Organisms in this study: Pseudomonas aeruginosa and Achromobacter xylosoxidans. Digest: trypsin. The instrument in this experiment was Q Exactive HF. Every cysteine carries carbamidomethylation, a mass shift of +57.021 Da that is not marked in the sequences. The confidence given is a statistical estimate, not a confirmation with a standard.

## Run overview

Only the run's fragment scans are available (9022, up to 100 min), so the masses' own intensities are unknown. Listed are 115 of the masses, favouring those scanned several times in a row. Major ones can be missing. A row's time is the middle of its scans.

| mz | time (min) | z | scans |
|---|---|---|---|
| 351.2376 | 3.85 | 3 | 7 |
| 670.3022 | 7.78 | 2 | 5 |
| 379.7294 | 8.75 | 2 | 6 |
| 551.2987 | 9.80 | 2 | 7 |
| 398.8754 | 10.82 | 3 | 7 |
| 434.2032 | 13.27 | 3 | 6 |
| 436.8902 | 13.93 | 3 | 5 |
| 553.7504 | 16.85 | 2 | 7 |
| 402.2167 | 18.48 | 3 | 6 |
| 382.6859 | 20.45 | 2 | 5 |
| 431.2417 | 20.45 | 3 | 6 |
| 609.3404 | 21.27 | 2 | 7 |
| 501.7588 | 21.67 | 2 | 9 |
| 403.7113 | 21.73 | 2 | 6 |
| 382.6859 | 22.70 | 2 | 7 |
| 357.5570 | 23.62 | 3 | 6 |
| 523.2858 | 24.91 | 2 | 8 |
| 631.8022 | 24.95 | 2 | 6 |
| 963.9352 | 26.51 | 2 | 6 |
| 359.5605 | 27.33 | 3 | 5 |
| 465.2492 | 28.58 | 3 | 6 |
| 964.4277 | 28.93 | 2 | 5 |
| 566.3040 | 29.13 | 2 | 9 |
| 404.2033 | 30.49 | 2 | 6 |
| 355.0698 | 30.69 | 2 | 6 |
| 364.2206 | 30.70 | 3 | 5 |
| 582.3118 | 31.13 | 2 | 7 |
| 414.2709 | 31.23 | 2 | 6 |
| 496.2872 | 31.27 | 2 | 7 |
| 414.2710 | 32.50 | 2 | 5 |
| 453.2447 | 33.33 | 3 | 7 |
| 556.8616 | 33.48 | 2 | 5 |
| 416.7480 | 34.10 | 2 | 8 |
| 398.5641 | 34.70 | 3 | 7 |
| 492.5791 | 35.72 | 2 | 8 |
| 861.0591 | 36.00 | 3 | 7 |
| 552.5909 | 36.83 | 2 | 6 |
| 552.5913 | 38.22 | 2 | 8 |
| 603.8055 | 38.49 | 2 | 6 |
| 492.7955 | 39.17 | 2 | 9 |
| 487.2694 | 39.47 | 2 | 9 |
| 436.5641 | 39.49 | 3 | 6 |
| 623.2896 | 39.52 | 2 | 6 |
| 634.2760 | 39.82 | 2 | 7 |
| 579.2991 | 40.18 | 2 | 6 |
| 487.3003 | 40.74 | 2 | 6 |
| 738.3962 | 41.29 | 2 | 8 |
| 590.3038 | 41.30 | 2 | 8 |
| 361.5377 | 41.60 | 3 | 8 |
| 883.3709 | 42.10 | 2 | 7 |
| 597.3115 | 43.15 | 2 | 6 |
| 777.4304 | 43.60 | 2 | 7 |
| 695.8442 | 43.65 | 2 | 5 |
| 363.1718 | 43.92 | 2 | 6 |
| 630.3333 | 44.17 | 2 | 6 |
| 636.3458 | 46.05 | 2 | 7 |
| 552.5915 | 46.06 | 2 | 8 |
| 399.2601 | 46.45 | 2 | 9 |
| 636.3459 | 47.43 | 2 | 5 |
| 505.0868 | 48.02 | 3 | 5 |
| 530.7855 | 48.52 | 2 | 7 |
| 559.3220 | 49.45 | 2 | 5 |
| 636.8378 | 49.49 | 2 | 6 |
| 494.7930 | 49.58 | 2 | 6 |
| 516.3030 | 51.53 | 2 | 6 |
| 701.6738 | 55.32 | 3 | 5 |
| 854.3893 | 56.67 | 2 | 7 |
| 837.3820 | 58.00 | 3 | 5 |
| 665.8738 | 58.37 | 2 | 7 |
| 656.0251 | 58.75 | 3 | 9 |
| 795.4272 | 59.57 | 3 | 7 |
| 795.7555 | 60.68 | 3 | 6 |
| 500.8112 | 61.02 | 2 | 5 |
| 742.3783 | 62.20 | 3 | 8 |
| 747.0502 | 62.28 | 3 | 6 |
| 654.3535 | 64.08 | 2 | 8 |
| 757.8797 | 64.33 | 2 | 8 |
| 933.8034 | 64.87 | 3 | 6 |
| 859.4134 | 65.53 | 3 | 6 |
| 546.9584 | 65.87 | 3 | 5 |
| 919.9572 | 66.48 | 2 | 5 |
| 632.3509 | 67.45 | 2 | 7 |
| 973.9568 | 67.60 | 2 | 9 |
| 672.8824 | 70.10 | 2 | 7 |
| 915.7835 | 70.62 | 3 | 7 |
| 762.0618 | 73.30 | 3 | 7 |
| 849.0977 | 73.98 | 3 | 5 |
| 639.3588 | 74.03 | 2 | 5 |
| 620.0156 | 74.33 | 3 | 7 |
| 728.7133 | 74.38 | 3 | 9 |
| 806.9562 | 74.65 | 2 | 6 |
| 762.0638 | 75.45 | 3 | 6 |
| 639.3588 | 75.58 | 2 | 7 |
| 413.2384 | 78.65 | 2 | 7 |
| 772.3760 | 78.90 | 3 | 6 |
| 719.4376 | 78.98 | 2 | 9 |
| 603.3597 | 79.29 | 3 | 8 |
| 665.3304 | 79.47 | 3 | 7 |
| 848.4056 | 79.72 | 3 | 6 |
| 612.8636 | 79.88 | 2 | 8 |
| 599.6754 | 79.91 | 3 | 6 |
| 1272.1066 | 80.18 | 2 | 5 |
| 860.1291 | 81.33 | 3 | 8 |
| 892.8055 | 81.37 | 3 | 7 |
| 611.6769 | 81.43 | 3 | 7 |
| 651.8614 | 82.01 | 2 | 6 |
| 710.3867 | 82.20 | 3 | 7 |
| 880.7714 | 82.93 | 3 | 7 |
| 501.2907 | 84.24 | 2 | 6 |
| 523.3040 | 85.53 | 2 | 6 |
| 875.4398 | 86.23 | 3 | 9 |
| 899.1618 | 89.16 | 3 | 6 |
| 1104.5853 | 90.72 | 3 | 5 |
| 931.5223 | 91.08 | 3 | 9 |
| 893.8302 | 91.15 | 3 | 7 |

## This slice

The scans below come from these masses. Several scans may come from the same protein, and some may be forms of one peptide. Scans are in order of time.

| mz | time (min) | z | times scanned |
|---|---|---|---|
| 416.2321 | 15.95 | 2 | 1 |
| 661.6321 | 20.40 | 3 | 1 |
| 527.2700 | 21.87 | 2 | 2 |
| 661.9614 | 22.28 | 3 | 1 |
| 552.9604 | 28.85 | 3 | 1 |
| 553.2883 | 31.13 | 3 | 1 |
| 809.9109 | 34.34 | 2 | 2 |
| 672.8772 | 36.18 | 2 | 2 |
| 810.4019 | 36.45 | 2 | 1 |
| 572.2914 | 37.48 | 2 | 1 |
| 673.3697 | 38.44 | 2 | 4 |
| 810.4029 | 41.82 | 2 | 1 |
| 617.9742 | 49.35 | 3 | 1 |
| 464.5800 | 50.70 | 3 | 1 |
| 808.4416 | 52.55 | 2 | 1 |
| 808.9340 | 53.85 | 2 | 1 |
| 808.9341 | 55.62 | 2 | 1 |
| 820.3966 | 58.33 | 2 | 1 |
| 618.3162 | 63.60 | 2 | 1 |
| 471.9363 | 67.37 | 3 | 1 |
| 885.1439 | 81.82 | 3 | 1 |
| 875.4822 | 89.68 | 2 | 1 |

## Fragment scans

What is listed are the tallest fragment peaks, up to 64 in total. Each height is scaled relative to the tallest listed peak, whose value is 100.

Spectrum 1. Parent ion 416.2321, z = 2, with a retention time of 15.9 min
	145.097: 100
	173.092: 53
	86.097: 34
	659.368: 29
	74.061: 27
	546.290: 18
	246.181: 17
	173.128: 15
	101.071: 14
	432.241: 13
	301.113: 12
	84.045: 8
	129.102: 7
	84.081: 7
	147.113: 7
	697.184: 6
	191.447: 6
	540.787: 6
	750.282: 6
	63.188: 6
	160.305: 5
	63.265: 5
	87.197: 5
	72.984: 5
Putative IDs: {"TALNGEVK": "90%"}
Fragment annotation:
mz,ion
74.061,a1
84.045,Imm-E-H2O
84.081,Imm-K-NH3
86.097,Imm-L/I
129.102,y1-H2O
145.097,a2
147.113,y1
173.092,b2
246.181,y2
301.113,internal-NGE
432.241,y4
546.290,y5
659.368,y6

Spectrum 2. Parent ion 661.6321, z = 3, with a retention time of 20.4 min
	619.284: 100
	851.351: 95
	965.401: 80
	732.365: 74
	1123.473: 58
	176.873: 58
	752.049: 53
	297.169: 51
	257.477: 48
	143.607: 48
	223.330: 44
Putative IDs: {"M(ox)RDLSLQSANGSNSDSER": "90%"}
Fragment annotation:
mz,ion
619.284,b5
732.365,b6
851.351,y8
965.401,y9
1123.473,y11

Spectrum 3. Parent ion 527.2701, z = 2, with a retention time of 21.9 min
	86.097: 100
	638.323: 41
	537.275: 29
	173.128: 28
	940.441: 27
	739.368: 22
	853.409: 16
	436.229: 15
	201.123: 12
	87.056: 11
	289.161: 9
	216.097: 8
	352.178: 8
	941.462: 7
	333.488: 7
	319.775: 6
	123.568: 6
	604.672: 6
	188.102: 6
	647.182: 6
Putative IDs: {"ISNTTTFGGR": "99%"}
Fragment annotation:
mz,ion
86.097,Imm-L/I
87.056,Imm-N
173.128,a2
188.102,internal-NT-CO
201.123,b2
216.097,internal-NT
289.161,y3
436.229,y4
537.275,y5
638.323,y6
739.368,y7
853.409,y8
940.441,y9

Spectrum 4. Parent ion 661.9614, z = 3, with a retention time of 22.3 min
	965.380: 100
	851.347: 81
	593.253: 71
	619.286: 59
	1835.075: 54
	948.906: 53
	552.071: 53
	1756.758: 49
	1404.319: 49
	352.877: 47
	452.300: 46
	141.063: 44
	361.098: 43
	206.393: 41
Putative IDs: {"M(ox)RDLSLQSAN(deam)GSNSDSER": "45%", "M(ox)RDLSLQ(deam)SANGSNSDSER": "10%", "M(ox)RDLSLQSANGSNSDSER selected as M+1": "5%", "something unlisted": "40%"}
The 1 Da shift has two readings: isotope or deamidation.
Fragment annotation for the first candidate:
mz,ion
593.253,y5
619.286,b5
851.347,y8

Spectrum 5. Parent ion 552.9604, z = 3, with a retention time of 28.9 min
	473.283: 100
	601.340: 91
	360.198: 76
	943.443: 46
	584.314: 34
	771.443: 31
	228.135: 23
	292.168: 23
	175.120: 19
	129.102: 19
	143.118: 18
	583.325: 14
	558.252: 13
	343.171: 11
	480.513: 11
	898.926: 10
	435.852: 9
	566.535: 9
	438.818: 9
Putative IDs: {"INSAKDDAAGLQIANR": "90%"}
Fragment annotation:
mz,ion
175.120,y1
228.135,b2
343.171,y3-NH3
360.198,y3
473.283,y4
584.314,y5-NH3
601.340,y5
771.443,y7
943.443,b10

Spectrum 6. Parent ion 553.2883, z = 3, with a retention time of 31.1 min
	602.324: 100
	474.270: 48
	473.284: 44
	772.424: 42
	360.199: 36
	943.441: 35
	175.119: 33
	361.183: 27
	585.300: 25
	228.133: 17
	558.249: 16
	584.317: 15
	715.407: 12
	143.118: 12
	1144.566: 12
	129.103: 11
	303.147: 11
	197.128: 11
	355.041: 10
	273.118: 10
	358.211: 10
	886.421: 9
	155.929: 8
Compared with scan 5, the neutral mass is about 0.98 Da heavier. The peaks in common include scan 5's b2, b10 and y1. Shifted by that mass: that scan's y3 to 361.183, y4 to 474.270, y5 to 602.324, y7 to 772.424.
Putative IDs: {"INSAKDDAAGLQIAN(deam)R": "80%", "INSAKDDAAGLQ(deam)IANR": "15%"}
Same sequence; the site is what is uncertain.
Fragment annotation for the first candidate:
mz,ion
175.119,y1
228.133,b2
273.118,y2-NH3
358.211,y6^2
361.183,y3
474.270,y4
585.300,y5-NH3
602.324,y5
715.407,y6
772.424,y7
886.421,b9
943.441,b10
1144.566,y11

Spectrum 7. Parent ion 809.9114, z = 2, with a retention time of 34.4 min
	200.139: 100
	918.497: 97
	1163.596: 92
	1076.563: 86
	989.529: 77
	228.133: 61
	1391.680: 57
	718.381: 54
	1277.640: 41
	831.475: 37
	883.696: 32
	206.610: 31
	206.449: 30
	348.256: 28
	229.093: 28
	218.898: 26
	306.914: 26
Putative IDs: {"NLNNSSASLNTSLQR": "99%"}
Fragment annotation:
mz,ion
200.139,a2
228.133,b2
229.093,internal-NN
718.381,y6
918.497,y8
989.529,y9
1076.563,y10
1163.596,y11
1277.640,y12
1391.680,y13

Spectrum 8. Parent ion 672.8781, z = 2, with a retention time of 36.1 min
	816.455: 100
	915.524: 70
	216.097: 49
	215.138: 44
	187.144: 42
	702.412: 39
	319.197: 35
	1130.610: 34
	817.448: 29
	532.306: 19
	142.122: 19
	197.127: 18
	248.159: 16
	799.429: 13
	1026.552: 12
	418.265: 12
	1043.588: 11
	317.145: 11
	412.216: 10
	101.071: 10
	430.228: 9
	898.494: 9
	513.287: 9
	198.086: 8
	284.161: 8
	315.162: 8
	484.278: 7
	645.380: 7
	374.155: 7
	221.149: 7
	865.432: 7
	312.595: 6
Putative IDs: {"LTSQVNGLNVATK": "99%"}
Fragment annotation:
mz,ion
101.071,Imm-Q
187.144,a2
197.127,b2-H2O
198.086,internal-SQ-H2O
215.138,b2
216.097,internal-SQ
248.159,y2
284.161,b3-H2O
317.145,internal-TSQ
319.197,y3
412.216,b4-H2O
418.265,y4
430.228,b4
513.287,y10-H2O^2
532.306,y5
702.412,y7
799.429,y8-NH3
816.455,y8
898.494,y9-NH3
915.524,y9
1026.552,b10
1043.588,y10
1130.610,y11

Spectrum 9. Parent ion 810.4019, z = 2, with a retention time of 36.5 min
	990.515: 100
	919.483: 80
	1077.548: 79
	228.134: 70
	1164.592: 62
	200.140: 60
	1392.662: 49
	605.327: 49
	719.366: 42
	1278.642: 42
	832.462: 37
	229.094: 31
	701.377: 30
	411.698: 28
Against scan 7, the neutral mass is about 0.98 Da heavier. Recurring here: that scan's b2. Moved by the same mass: that scan's y6 to 719.366, y8 to 919.483, y9 to 990.515, y10 to 1077.548, y11 to 1164.592.
Putative IDs: {"NLNNSSASLNTSLQ(deam)R": "85%", "NLNNSSASLN(deam)TSLQR": "5%"}
Same sequence; the site is what is uncertain.
Fragment annotation for the first candidate:
mz,ion
200.140,a2
228.134,b2
229.094,internal-NN
605.327,y5
719.366,y6
832.462,y7
919.483,y8
990.515,y9
1077.548,y10
1164.592,y11
1278.642,y12
1392.662,y13

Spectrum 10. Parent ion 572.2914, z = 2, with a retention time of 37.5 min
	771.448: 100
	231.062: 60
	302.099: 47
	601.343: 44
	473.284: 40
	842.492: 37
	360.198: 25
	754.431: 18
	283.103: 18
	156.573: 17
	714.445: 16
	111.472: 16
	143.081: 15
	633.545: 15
Relative to scan 5, this peptide measures about 513.29 Da lighter. The peaks in common include that scan's y3, y4, y5 and y7.
Putative IDs: {"DDAAGLQIANR": "99%"}
Fragment annotation:
mz,ion
143.081,internal-AA
231.062,b2
302.099,b3
360.198,y3
473.284,y4
601.343,y5
771.448,y7
842.492,y8

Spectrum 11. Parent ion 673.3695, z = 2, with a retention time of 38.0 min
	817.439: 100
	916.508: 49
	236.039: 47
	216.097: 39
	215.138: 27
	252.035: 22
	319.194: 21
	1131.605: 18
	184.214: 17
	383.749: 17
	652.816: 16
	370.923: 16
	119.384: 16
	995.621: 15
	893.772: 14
Compared with scan 8, this peptide measures about 0.98 Da heavier. Recurring here: that scan's b2 and y3. Moved by the same mass: that scan's y8 to 817.439, y9 to 916.508, y11 to 1131.605.
Putative IDs: {"LTSQVN(deam)GLNVATK": "75%", "LTSQVNGLN(deam)VATK": "10%", "something unlisted": "15%"}
Same sequence; the site is what is uncertain.
Fragment annotation for the first candidate:
mz,ion
215.138,b2
216.097,internal-SQ
319.194,y3
817.439,y8
916.508,y9
1131.605,y11

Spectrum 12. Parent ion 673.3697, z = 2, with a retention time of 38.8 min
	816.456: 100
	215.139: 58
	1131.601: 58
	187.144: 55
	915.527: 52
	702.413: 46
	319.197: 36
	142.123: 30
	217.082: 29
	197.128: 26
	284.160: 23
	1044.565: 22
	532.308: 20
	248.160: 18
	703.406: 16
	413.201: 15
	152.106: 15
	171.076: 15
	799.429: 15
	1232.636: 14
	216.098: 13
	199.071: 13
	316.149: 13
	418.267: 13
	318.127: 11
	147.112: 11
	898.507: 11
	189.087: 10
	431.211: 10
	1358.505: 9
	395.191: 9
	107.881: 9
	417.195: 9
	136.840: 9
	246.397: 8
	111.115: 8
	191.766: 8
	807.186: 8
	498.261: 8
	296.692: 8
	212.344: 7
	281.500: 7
Relative to scan 8, the neutral mass is about 0.98 Da heavier. Shared peaks include scan 8's b2, y2, y3, y4, y5, y7, y8 and y9. Moved by the same mass: that scan's b4 to 431.211, y10 to 1044.565, y11 to 1131.601.
Putative IDs: {"LTSQ(deam)VNGLNVATK": "99%"}
Fragment annotation:
mz,ion
147.112,y1
171.076,internal-TS-H2O
187.144,a2
189.087,internal-TS
197.128,b2-H2O
199.071,internal-SQ(deam)-H2O
215.139,b2
217.082,internal-SQ(deam)
248.160,y2
284.160,b3-H2O
316.149,internal-SQ(deam)V
318.127,internal-TSQ(deam)
319.197,y3
413.201,b4-H2O
417.195,internal-TSQ(deam)V
418.267,y4
431.211,b4
532.308,y5
702.413,y7
799.429,y8-NH3
816.456,y8
898.507,y9-NH3
915.527,y9
1044.565,y10
1131.601,y11
1232.636,y12

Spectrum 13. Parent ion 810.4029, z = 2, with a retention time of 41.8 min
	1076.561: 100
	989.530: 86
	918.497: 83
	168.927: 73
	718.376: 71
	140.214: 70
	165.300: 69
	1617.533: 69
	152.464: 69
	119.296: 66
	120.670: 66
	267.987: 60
Putative IDs: {"N(deam)LNNSSASLNTSLQR": "35%", "NLN(deam)NSSASLNTSLQR": "35%", "NLNN(deam)SSASLNTSLQR": "15%", "something unlisted": "15%"}
Fragment annotation for the first candidate:
mz,ion
718.376,y6
918.497,y8
989.530,y9
1076.561,y10

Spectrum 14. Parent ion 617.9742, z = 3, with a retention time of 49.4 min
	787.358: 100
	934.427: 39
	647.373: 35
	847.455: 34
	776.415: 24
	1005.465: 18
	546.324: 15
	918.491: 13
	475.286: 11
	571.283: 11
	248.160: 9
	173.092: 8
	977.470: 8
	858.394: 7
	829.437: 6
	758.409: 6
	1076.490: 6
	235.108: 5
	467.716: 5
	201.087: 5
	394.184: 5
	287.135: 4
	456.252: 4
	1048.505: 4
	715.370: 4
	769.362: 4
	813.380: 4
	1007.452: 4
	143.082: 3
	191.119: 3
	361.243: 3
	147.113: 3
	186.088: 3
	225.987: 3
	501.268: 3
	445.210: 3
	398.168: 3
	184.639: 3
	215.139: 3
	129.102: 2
Putative IDs: {"GRIEDTDFAAETANLTK": "99%"}
Fragment annotation:
mz,ion
129.102,y1-H2O
143.082,internal-AA
147.113,y1
173.092,internal-TA
186.088,internal-AN
201.087,internal-AE
215.139,internal-LT
248.160,y2
287.135,internal-TAN
361.243,y3
394.184,b7^2
456.252,b4
467.716,b8^2
475.286,y4
546.324,y5
571.283,b5
647.373,y6
758.409,y7-H2O
776.415,y7
787.358,b7
829.437,y8-H2O
847.455,y8
918.491,y9
934.427,b8
977.470,a9
1005.465,b9
1048.505,a10
1076.490,b10

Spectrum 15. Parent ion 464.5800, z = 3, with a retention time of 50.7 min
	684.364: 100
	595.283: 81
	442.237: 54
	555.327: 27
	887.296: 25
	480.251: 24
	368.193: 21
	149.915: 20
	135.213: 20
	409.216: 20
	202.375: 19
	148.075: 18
Putative IDs: {"RVEGLEIDAFSR": "99%"}
Fragment annotation:
mz,ion
368.193,b3-NH3
409.216,y3
442.237,b4
480.251,y4
555.327,b5
595.283,y5
684.364,b6

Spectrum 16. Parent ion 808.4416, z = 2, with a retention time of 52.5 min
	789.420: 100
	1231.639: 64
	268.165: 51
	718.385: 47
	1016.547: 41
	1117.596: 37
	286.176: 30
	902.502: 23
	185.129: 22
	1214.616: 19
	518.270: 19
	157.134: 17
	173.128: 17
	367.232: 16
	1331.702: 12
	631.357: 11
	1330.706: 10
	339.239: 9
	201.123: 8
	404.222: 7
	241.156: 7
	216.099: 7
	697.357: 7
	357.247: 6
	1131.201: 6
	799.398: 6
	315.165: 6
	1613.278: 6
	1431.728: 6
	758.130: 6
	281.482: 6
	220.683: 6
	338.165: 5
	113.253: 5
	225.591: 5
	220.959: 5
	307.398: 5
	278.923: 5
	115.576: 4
Putative IDs: {"ALTVNTNIASLNTQR": "99%"}
Fragment annotation:
mz,ion
157.134,a2
173.128,internal-TV-CO
185.129,b2
201.123,internal-TV
216.099,internal-NT
268.165,b3-H2O
286.176,b3
315.165,internal-TVN
367.232,b4-H2O
404.222,y3
518.270,y4
631.357,y5
697.357,b7-NH3
718.385,y6
789.420,y7
902.502,y8
1016.547,y9
1117.596,y10
1214.616,y11-NH3
1231.639,y11
1330.706,y12
1331.702,y12 M+1

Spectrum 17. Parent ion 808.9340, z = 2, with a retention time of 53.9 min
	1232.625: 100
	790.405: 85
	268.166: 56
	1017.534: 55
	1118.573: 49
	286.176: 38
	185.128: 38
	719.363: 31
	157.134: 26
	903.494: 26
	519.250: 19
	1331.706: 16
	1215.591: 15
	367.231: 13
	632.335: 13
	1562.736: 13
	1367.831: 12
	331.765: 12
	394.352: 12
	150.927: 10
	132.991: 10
Against scan 16, the neutral mass is about 0.98 Da heavier. The peaks in common include that scan's b2 and b3. Moved by the same mass: scan 16's y4 to 519.250, y5 to 632.335, y6 to 719.363, y7 to 790.405, y8 to 903.494.
Putative IDs: {"ALTVNTNIASLNTQ(deam)R": "65%", "ALTVNTNIASLN(deam)TQR": "30%"}
Same sequence; the site is what is uncertain.
Fragment annotation for the first candidate:
mz,ion
157.134,a2
185.128,b2
268.166,b3-H2O
286.176,b3
367.231,b4-H2O
519.250,y4
632.335,y5
719.363,y6
790.405,y7
903.494,y8
1017.534,y9
1118.573,y10
1215.591,y11-NH3
1232.625,y11
1331.706,y12

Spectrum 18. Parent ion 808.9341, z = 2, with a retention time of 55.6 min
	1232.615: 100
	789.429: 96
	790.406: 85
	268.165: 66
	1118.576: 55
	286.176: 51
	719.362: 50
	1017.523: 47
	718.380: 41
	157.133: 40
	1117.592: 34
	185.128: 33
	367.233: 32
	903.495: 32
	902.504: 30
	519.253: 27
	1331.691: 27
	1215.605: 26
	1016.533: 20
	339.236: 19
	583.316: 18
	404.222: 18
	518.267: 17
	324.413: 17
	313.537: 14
Putative IDs: {"ALTVNTNIASLN(deam)TQR": "45%", "ALTVNTN(deam)IASLNTQR": "40%", "ALTVN(deam)TNIASLNTQR": "5%"}
Same sequence; the site is what is uncertain.
Fragment annotation for the first candidate:
mz,ion
157.133,a2
185.128,b2
268.165,b3-H2O
286.176,b3
367.233,b4-H2O
404.222,y3
519.253,y4
583.316,b6-NH3
719.362,y6
790.406,y7
903.495,y8
1017.523,y9
1118.576,y10
1215.605,y11-NH3
1232.615,y11
1331.691,y12

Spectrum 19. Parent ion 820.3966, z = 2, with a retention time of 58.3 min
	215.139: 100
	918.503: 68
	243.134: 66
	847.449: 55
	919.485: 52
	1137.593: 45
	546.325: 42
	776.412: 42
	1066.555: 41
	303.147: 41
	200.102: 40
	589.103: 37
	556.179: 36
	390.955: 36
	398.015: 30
Putative IDs: {"IEDTDFAAETANLTK selected as M+1": "90%"}
Fragment annotation:
mz,ion
215.139,a2
243.134,b2
546.325,y5
776.412,y7
847.449,y8
918.503,y9

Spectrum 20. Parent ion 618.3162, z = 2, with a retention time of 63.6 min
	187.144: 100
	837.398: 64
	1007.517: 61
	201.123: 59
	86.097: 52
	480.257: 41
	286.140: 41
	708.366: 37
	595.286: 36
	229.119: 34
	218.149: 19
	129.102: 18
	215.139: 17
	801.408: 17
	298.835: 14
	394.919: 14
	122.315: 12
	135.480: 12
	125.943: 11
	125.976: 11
Compared with scan 15, this peptide measures about 156.10 Da lighter. Recurring here: that scan's y4 and y5. Shifted by that mass: scan 15's b4 to 286.140 (b3 here).
Putative IDs: {"VEGLEIDAFSR": "99%"}
Fragment annotation:
mz,ion
86.097,Imm-L/I
201.123,a2
229.119,b2
286.140,b3
480.257,y4
595.286,y5
708.366,y6
1007.517,y9

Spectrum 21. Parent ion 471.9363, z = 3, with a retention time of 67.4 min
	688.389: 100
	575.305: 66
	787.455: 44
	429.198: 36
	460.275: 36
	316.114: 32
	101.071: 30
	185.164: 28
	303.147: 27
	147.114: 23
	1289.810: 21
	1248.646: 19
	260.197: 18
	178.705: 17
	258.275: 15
Putative IDs: {"GAQSAVLVIDEAIK": "90%"}
Fragment annotation:
mz,ion
101.071,a2
147.114,y1
260.197,y2
316.114,internal-DEA
429.198,internal-IDEA
460.275,y4
575.305,y5
688.389,y6
787.455,y7

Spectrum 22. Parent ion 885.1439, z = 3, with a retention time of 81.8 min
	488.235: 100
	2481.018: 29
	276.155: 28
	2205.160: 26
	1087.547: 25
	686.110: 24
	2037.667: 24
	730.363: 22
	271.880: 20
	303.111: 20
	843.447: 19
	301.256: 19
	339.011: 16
Putative IDs: {"IASGEM(ox)LGKDQPVILQLLEIPDEK selected as M+1": "60%", "something unlisted": "40%"}
Fragment annotation:
mz,ion
276.155,y2
488.235,y4
730.363,y6
843.447,y7

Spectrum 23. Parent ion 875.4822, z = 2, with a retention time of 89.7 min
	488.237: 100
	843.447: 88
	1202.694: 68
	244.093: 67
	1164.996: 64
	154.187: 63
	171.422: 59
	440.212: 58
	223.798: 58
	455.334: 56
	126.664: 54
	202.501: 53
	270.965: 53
Putative IDs: {"DQPVILQLLEIPDEK": "90%"}
Fragment annotation:
mz,ion
244.093,b2
440.212,b4
488.237,y4
843.447,y7

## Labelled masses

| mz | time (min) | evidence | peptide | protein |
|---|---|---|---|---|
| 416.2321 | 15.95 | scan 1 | TALNGEVK | fliC |
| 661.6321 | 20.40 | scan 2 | M(ox)RDLSLQSANGSNSDSER | fliC |
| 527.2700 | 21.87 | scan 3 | ISNTTTFGGR | fliC |
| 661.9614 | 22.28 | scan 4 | M(ox)RDLSLQSAN(deam)GSNSDSER (only a guess) | fliC, if the peptide is right |
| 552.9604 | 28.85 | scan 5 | INSAKDDAAGLQIANR | fliC |
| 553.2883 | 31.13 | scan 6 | INSAKDDAAGLQIAN(deam)R (site uncertain) | fliC |
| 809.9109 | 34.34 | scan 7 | NLNNSSASLNTSLQR | fliC |
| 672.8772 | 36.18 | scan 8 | LTSQVNGLNVATK | fliC |
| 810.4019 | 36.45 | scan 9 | NLNNSSASLNTSLQ(deam)R (site uncertain) | fliC |
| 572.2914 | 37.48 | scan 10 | DDAAGLQIANR | fliC |
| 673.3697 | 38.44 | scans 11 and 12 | LTSQ(deam)VNGLNVATK | fliC |
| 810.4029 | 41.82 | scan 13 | N(deam)LNNSSASLNTSLQR (uncertain) | fliC |
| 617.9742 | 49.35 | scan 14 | GRIEDTDFAAETANLTK | fliC |
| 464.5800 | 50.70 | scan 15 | RVEGLEIDAFSR | mdh |
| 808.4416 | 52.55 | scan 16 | ALTVNTNIASLNTQR | fliC |
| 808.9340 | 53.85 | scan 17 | ALTVNTNIASLNTQ(deam)R (site uncertain) | fliC |
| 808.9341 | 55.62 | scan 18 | ALTVNTNIASLN(deam)TQR (site uncertain) | fliC |
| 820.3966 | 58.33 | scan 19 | IEDTDFAAETANLTK selected as M+1 | fliC |
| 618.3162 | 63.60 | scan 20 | VEGLEIDAFSR | mdh |
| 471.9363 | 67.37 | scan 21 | GAQSAVLVIDEAIK | fliC |
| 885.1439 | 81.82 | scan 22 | IASGEM(ox)LGKDQPVILQLLEIPDEK selected as M+1 (uncertain) | mdh, if the peptide is right |
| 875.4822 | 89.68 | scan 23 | DQPVILQLLEIPDEK | mdh |

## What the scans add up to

- Scans 1, 2, 3, 5, 6, 7, 8, 9, 10, 11, 12, 13, 14, 16, 17, 18, 19 and 21: 11 peptides of A-type flagellin (fliC, P21184, Pseudomonas aeruginosa). These scans cover residues 2-31, 38-66, 92-117, 126-135, 303-316 and 351-367 of its 394 residues. Scan 4 may belong here too.
- Scans 15, 20 and 23: 3 peptides of Malate dehydrogenase (mdh, A0A0D6GLZ9, Alcaligenes xylosoxydans). These scans cover residues 34-48 and 296-307 of its 329 residues. Scan 22 may belong here too.